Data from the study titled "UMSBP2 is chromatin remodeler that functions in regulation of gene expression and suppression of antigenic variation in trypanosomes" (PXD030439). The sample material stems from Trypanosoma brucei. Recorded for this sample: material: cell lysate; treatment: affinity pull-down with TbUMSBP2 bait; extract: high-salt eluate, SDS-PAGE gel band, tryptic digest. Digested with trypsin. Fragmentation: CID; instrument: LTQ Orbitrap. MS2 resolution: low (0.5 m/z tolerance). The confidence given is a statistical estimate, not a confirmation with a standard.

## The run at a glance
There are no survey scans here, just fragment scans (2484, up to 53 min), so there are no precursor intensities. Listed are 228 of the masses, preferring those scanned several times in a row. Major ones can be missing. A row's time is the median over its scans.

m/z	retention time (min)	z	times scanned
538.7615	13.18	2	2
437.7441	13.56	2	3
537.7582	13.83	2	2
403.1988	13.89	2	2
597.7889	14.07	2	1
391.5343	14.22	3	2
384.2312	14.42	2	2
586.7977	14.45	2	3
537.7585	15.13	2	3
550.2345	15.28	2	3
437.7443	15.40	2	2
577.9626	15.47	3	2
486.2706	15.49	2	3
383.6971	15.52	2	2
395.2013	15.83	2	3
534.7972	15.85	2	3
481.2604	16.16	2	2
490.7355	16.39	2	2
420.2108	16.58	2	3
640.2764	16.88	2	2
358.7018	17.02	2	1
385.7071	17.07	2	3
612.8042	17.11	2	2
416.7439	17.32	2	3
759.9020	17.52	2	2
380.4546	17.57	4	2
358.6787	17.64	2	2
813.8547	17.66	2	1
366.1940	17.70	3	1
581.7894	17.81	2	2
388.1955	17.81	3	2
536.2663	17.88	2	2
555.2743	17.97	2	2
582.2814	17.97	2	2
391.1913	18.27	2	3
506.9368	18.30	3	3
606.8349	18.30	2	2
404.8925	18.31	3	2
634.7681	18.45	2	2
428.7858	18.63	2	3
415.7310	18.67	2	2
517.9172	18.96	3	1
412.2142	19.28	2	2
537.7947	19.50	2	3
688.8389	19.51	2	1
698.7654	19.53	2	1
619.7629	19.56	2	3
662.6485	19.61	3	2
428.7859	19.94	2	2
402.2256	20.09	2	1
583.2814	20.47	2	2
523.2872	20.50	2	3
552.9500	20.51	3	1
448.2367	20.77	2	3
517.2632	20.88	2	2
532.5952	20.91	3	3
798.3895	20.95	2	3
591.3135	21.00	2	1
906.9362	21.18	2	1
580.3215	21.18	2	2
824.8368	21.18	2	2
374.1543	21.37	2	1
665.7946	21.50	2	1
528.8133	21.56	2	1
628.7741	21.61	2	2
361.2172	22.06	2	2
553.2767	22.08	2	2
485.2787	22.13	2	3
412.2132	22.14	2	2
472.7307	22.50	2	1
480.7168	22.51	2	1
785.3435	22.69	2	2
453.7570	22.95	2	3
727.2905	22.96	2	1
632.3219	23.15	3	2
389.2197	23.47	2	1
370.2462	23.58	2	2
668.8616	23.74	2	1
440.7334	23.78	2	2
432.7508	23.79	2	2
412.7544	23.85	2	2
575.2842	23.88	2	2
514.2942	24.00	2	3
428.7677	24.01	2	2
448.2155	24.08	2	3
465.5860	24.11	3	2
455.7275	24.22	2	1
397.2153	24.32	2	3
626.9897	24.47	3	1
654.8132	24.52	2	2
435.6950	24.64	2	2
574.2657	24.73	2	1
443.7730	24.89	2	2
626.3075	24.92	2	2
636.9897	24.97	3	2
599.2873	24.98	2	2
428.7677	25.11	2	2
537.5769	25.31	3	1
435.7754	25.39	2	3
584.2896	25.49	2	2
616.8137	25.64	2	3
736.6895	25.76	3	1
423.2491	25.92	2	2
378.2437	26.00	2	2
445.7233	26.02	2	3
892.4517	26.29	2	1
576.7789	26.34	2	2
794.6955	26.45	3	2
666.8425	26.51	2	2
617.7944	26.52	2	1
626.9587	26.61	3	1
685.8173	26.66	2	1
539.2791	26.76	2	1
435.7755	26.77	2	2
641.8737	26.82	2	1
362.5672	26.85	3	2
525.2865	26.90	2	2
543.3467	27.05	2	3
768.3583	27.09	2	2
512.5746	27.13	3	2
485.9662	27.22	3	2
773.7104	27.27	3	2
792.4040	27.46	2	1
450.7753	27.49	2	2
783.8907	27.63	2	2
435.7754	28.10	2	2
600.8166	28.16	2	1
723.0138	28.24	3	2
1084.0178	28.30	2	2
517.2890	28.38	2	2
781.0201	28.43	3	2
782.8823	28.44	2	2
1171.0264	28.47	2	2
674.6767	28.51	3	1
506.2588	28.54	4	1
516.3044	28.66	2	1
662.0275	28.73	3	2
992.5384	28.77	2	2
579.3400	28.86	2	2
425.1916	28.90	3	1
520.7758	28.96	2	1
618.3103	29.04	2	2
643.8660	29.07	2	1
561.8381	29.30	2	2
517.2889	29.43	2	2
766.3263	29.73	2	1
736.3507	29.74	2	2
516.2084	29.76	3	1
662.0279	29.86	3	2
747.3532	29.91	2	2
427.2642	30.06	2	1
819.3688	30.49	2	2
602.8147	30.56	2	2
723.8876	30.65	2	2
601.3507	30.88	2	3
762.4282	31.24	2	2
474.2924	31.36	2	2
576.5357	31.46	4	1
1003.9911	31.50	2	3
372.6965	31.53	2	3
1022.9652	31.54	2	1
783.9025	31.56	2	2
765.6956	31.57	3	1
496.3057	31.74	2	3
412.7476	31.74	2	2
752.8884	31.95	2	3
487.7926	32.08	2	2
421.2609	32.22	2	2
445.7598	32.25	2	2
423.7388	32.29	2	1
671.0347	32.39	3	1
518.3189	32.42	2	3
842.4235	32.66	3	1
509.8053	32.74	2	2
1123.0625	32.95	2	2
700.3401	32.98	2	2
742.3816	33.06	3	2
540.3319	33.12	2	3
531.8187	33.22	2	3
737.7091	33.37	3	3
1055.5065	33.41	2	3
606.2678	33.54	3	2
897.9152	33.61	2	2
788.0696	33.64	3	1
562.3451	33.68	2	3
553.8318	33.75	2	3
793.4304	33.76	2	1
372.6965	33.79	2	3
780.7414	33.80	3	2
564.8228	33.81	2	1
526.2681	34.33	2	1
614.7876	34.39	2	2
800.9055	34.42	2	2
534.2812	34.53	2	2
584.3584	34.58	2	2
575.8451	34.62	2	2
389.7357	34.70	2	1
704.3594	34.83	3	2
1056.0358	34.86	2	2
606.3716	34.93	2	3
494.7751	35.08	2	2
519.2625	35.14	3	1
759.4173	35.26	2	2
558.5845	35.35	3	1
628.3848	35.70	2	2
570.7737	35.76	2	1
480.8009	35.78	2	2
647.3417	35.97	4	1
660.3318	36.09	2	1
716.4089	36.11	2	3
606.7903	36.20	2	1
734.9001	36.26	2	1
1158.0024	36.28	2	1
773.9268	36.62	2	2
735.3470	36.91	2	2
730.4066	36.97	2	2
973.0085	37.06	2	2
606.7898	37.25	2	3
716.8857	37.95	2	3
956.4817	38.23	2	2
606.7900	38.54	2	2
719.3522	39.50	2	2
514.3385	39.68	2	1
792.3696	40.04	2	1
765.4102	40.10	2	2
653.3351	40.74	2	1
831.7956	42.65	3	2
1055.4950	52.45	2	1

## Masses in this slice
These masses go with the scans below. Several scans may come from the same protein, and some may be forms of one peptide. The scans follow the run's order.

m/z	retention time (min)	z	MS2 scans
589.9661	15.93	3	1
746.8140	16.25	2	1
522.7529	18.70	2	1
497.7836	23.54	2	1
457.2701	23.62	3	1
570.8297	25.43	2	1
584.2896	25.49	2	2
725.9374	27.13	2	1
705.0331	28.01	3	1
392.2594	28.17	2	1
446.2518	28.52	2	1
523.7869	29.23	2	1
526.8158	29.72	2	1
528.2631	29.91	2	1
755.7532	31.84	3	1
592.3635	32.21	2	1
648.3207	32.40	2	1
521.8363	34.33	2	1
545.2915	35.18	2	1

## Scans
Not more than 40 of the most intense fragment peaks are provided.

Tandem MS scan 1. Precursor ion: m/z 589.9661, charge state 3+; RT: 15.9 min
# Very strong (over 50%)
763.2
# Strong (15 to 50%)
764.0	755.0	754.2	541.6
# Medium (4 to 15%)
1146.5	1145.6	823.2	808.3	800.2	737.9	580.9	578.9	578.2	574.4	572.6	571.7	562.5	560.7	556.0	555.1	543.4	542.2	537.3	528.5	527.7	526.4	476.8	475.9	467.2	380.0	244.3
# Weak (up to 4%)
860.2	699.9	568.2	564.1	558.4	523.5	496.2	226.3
Fragment annotation: no assignments
Likeliest peptide: no peptide assigned

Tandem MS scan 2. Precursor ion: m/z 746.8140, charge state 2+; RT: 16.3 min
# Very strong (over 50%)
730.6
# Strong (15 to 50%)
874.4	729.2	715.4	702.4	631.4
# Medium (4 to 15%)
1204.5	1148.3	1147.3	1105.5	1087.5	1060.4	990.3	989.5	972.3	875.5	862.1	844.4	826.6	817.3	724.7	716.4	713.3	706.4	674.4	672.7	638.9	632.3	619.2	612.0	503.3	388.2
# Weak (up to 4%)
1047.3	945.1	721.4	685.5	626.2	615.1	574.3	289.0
Fragment annotation:
289.0: y3 +GGR
388.2: y4 +V
503.3: y5 +D
574.3: y6 +A
631.4: y7 +G
702.4: y8 +A
817.3: y9 +D
874.4: y10 +G
989.5: y11 +D
1060.4: y12 +A
638.9: y14++ +ES
619.2: b6
862.1: b9 +GDA
1105.5: b12 +GAD
1204.5: b13 +V
844.4: b9-H2O
1087.5: b12-H2O
632.3: y7 M+1
875.5: y10 M+1
Likeliest peptide: SEESADGDAGADVGGR - secure, 99%

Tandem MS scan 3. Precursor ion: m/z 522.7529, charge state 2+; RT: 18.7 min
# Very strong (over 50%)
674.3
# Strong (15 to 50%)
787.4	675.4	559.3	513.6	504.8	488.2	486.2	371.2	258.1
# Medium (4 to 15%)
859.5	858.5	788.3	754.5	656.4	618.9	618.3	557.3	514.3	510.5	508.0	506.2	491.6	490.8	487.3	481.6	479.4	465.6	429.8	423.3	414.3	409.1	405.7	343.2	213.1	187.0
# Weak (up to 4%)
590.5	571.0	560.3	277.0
Fragment annotation:
488.2: y4
559.3: y5 +A
674.3: y6 +D
787.4: y7 +L
858.5: y8 +A
429.8: y8++
187.0: b2 +DA
258.1: b3 +A
371.2: b4 +L
486.2: b5 +D
557.3: b6 +A
656.4: y6-H2O
343.2: a4
513.6: prec-H2O++
487.3: b5 M+1
560.3: y5 M+1
675.4: y6 M+1
788.3: y7 M+1
Likeliest peptide: DAALDAPTDR - secure, 99%

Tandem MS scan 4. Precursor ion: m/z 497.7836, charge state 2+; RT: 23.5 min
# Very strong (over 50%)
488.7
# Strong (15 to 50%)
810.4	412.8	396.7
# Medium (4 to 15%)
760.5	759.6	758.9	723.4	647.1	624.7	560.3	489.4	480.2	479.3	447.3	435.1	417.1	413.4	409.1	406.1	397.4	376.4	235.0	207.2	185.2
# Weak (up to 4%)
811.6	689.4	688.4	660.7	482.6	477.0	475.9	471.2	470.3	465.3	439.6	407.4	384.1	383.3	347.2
Fragment annotation:
376.4: y4
447.3: y5 +A
560.3: y6 +L
723.4: y7 +Y
810.4: y8 +S
185.2: b2 +IA
435.1: b4 +SY
396.7: y8-H2O++
417.1: b4-H2O
488.7: prec-H2O++
811.6: y8 M+1
Likeliest peptide: IASYLAAASK - secure, 99%

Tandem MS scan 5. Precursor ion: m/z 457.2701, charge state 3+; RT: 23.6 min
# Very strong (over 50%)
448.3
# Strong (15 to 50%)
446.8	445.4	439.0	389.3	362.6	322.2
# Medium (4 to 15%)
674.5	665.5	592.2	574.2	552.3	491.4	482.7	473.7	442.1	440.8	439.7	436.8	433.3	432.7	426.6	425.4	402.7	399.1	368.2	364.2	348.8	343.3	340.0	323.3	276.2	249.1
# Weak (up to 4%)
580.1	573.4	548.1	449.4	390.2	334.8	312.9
Fragment annotation:
276.2: y2 +TR
389.3: y3 +L
573.4: y5 +LA
674.5: y6 +T
348.8: b7++
399.1: b8++ +T
491.4: b10++ +LA
446.8: b9-H2O++
390.2: y3 M+1
Likeliest peptide: VGRPNTATLALTR - probable, 90%

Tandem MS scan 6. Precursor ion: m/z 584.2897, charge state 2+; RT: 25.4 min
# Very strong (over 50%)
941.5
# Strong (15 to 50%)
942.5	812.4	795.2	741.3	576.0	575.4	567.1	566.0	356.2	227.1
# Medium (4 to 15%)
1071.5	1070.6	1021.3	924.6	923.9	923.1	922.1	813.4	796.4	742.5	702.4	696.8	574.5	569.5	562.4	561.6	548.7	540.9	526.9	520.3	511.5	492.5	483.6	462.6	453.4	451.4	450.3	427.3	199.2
Fragment annotation: no assignments
Likeliest peptide: unidentified

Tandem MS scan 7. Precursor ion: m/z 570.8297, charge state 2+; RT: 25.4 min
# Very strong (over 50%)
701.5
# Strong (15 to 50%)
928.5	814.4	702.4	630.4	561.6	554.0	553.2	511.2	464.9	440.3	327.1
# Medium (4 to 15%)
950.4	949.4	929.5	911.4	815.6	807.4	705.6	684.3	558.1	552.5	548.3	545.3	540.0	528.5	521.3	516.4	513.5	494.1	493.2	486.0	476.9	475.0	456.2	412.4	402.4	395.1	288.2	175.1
Fragment annotation:
175.1: y1 +R
288.2: y2 +I
402.4: y3 +N
516.4: y4 +N
630.4: y5 +N
701.5: y6 +A
814.4: y7 +L
928.5: y8 +N
464.9: y8++
521.3: y9++ +L
327.1: b3 +VLN
440.3: b4 +L
511.2: b5 +A
684.3: y6-NH3
911.4: y8-NH3
493.2: b5-H2O
494.1: b5-NH3
949.4: b9-NH3
412.4: a4
561.6: prec-H2O++
702.4: y6 M+1
929.5: y8 M+1
Likeliest peptide: VLNLANNNIR - secure, 99%

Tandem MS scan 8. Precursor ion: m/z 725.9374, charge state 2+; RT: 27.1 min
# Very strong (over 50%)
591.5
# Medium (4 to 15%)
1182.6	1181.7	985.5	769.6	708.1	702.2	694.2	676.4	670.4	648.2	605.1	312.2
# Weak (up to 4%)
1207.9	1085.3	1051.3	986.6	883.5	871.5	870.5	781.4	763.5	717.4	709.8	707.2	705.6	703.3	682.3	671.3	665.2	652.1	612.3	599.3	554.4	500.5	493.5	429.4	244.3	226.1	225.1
Fragment annotation:
244.3: y2 +PK
429.4: y4 +GK
500.5: y5 +A
599.3: y6 +V
670.4: y7 +A
870.5: y9 +TV
985.5: y10 +D
1181.7: y12 +PV
591.5: y12++
648.2: y13++ +L
676.4: y14++ +G
682.3: b7
781.4: b8 +V
226.1: y2-H2O
763.5: b8-H2O
671.3: y7 M+1
986.6: y10 M+1
1182.6: y12 M+1
Likeliest peptide: VGLPVDTVAVAGKPK - secure, 99%

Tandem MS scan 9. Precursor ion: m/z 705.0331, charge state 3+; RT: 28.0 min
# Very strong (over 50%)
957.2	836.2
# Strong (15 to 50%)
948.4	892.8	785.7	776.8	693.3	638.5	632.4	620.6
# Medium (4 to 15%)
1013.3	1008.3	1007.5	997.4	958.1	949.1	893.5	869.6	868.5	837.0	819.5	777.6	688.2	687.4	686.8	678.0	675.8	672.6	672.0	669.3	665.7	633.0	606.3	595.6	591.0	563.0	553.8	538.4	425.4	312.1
Fragment annotation:
538.4: y4
563.0: y9++
620.6: y10++ +D
678.0: y11++ +D
785.7: y13++ +QS
836.2: y14++ +T
892.8: y15++ +L
595.6: y15+++
957.2: y16++ +E
638.5: y16+++
1007.5: y17++ +T
672.6: b6 or b12-H2O++
Likeliest peptide: VTELTQSDDEKDTILHIR - secure, 99%

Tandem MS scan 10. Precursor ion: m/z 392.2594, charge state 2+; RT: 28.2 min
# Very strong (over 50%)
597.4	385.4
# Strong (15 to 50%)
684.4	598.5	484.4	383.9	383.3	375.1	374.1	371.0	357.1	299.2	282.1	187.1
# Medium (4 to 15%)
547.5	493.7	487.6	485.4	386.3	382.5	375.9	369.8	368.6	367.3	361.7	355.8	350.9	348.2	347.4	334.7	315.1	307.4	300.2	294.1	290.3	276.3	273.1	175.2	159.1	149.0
Fragment annotation:
175.2: y1 +R
385.4: y3 +PL
484.4: y4 +V
597.4: y5 +L
299.2: y5++
684.4: y6 +S
187.1: b2 +VS
300.2: b3 +L
367.3: y3-H2O
282.1: b3-H2O
159.1: a2
383.3: prec-H2O++
386.3: y3 M+1
485.4: y4 M+1
598.5: y5 M+1
Likeliest peptide: VSLVPLR - secure, 99%

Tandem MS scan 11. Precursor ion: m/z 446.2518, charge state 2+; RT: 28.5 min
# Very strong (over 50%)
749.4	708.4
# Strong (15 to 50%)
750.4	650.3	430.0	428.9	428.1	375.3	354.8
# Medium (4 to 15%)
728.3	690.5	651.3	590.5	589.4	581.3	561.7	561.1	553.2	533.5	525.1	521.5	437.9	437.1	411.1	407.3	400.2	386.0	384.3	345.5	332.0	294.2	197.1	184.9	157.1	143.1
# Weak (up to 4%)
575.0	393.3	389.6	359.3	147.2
Fragment annotation:
147.2: y1 +K
294.2: y2 +F
407.3: y3 +L
650.3: y5 +EN
749.4: y6 +V
375.3: y6++
143.1: b2 +AA
581.3: b6-NH3
728.3: b7-NH3
437.1: prec-H2O++
651.3: y5 M+1
750.4: y6 M+1
Likeliest peptide: AAVENLFK - secure, 99%

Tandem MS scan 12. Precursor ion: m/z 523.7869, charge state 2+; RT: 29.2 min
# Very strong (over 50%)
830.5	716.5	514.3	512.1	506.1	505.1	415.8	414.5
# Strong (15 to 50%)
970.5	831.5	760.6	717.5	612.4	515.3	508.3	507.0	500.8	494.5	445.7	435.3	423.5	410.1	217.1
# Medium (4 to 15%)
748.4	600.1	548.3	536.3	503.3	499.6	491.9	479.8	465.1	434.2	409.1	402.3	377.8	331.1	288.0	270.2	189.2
Fragment annotation:
435.3: y3 +FIR
548.3: y4 +L
716.5: y6 +PA
830.5: y7 +N
415.8: y7++
217.1: b2 +SE
331.1: b3 +N
612.4: b6 +PAL
270.2: y2-H2O
410.1: b4-H2O
189.2: a2
514.3: prec-H2O++
717.5: y6 M+1
831.5: y7 M+1
Likeliest peptide: SENPALFIR - secure, 99%

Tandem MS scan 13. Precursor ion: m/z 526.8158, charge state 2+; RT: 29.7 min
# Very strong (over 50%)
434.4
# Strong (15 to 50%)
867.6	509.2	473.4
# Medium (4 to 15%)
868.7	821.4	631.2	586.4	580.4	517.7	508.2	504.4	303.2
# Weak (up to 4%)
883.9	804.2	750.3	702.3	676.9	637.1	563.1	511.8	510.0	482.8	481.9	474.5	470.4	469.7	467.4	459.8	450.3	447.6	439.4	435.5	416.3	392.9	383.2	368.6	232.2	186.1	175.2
Fragment annotation:
175.2: y1 +R
416.3: y3 +KL
473.4: y4 +G
586.4: y5 +I
467.4: b4
580.4: b5 +I
474.5: y4 M+1
Likeliest peptide: HLTDIGKLR - uncertain, 60%

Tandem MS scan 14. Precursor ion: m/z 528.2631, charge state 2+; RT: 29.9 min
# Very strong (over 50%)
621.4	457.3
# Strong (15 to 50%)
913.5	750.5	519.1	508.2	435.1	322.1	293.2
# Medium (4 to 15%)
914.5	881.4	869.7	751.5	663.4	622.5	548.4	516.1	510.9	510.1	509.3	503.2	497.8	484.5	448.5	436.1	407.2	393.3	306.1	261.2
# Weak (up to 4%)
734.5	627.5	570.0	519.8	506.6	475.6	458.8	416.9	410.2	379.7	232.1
Fragment annotation:
322.1: y2 +FR
393.3: y3 +A
508.2: y4 +D
621.4: y5 +L
750.5: y6 +E
913.5: y7 +Y
457.3: y7++
306.1: b3 +AAY
435.1: b4 +E
548.4: b5 +L
663.4: b6 +D
734.5: b7 +A
881.4: b8 +F
407.2: a4
519.1: prec-H2O++
436.1: b4 M+1
509.3: y4 M+1
622.5: y5 M+1
751.5: y6 M+1
914.5: y7 M+1
Likeliest peptide: AAYELDAFR - secure, 99%

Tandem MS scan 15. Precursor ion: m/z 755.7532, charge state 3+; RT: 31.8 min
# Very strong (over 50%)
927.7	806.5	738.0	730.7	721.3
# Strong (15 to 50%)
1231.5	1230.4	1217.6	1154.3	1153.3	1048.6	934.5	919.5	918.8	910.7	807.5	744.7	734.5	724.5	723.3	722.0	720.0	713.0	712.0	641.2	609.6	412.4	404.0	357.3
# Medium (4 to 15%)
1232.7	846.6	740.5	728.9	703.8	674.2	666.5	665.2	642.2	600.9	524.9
Fragment annotation:
412.4: y4
806.5: y8
404.0: y8++
919.5: y9 +I
1217.6: y12 +PNS
609.6: y12++
723.3: y14++ +IN
724.5: b7
934.5: b9 +PI
1048.6: b10 +N
524.9: b10++
674.2: b13++ +PNS
730.7: b14++ +I
927.7: b18++
721.3: b14-H2O++
918.8: b18-H2O++
807.5: y8 M+1
Likeliest peptide: AHVSSNQPINPNSIPLALPPAK - probable, 90%

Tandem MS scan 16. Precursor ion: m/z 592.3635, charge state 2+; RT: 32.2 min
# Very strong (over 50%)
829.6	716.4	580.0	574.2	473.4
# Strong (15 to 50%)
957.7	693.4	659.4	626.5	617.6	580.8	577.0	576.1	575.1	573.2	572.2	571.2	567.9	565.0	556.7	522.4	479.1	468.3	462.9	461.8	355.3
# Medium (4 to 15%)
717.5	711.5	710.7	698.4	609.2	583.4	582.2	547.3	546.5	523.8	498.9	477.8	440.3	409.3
Fragment annotation:
473.4: y4
659.4: y6 +SV
716.4: y7 +G
829.6: y8 +L
957.7: y10 +GA
355.3: b4
468.3: b5 +L
693.4: b8-H2O
440.3: a5
717.5: y7 M+1
Likeliest peptide: LIGALGSVGQLR - secure, 99%

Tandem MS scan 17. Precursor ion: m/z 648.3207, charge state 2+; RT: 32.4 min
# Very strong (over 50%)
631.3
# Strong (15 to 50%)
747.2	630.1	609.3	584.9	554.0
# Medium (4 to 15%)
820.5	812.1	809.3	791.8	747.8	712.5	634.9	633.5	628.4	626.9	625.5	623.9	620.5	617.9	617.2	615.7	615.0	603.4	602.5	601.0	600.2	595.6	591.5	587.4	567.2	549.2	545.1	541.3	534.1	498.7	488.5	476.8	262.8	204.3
Fragment annotation:
554.0: y10++
628.4: y6-H2O
820.5: a7
747.2: y7 or b6
Likeliest peptide: [Acetyl]-M[Oxidation]LFVTPTGESR - probable, 90%

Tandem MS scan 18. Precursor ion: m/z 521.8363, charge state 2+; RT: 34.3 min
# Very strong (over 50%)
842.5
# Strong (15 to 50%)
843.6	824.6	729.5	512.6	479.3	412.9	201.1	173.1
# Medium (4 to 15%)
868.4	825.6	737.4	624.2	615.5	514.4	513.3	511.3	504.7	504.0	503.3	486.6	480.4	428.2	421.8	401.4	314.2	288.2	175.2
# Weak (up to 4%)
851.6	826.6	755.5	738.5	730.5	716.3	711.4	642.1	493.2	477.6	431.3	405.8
Fragment annotation:
175.2: y1 +R
288.2: y2 +L
401.4: y3 +I
514.4: y4 +L
615.5: y5 +T
729.5: y6 +N
842.5: y7 +L
421.8: y7++
201.1: b2 +TV
314.2: b3 +L
428.2: b4 +N
755.5: b7 +TLI
711.4: y6-H2O
824.6: y7-H2O
412.9: y7-H2O++
511.3: b5-H2O
737.4: b7-H2O
851.6: b8-NH3
173.1: a2
730.5: y6 M+1
843.6: y7 M+1
Likeliest peptide: TVLNTLILR - secure, 99%

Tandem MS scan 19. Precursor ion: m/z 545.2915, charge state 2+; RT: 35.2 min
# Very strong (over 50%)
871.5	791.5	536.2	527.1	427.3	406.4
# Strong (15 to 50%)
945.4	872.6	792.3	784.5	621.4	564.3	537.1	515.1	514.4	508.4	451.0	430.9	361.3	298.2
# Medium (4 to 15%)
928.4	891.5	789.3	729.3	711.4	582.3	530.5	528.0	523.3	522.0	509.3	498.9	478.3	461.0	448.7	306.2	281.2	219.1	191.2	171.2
Fragment annotation:
361.3: y3 +SVR
508.4: y4 +F
621.4: y5 +L
784.5: y6 +Y
871.5: y7 +S
219.1: b2 +FA
306.2: b3 +S
582.3: b5 +YL
729.3: b6 +F
564.3: b5-H2O
711.4: b6-H2O
191.2: a2
536.2: prec-H2O++
509.3: y4 M+1
872.6: y7 M+1
Likeliest peptide: FASYLFSVR - secure, 99%

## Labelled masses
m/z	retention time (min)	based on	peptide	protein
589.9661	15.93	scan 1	unknown	-
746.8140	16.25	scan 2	SEESADGDAGADVGGR	Leucine-rich repeat protein (LRRP) (Q385D2)
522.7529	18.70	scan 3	DAALDAPTDR	Leucine-rich repeat protein (LRRP) (Q385D2)
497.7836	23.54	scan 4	IASYLAAASK	Tb03.5L5.730
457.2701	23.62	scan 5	VGRPNTATLALTR	Uncharacterized protein (Q380Y7)
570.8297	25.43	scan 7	VLNLANNNIR	Leucine-rich repeat protein (LRRP) (Q385D2)
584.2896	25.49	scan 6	unknown	-
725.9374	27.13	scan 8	VGLPVDTVAVAGKPK	Tb03.5L5.730
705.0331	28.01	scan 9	VTELTQSDDEKDTILHIR	Uncharacterized protein (Q380Y7)
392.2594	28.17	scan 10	VSLVPLR	Leucine-rich repeat protein (LRRP) (Q385D2)
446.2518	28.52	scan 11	AAVENLFK	Tb03.5L5.730
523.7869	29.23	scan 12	SENPALFIR	Coatomer subunit gamma (Q382Z1)
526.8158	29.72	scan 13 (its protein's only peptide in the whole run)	HLTDIGKLR (uncertain)	Variant surface glycoprotein (VSG, atypical), putative (Q38G44), if the peptide is right (rests on one peptide)
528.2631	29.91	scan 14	AAYELDAFR	Leucine-rich repeat protein (LRRP) (Q385D2)
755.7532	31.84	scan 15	AHVSSNQPINPNSIPLALPPAK	Leucine-rich repeat protein (LRRP) (Q385D2)
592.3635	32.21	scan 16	LIGALGSVGQLR	Coatomer subunit gamma (Q382Z1)
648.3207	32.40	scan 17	[Acetyl]-M[Oxidation]LFVTPTGESR	Leucine-rich repeat protein (LRRP) (Q385D2)
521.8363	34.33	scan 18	TVLNTLILR	Leucine-rich repeat protein (LRRP) (Q385D2)
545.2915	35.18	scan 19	FASYLFSVR	Tb03.5L5.730

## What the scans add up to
- Scans 2, 3, 7, 10, 14, 15, 17 and 18: 8 peptides of Leucine-rich repeat protein (LRRP) (Tb11.02.4230, Q385D2). These scans cover residues 1-11, 38-59, 231-239, 270-276, 481-489, 595-604, 801-810 and 845-860 of its 879 residues.
- Scans 4, 8, 11 and 19: 4 peptides of 26S proteasome regulatory non-ATPase subunit (Tb03.5L5.730, Q580S3). These scans cover residues 221-230, 268-275, 757-765 and 850-864 of its 911 residues.
- Scans 5 and 9: 2 peptides of Uncharacterized protein (Tb11.01.8770, Q380Y7). These scans cover residues 368-385 and 685-697 of its 1004 residues.
- Scans 12 and 16: 2 peptides of Coatomer subunit gamma (Tb11.01.3740, Q382Z1). These scans cover residues 359-370 and 467-475 of its 878 residues.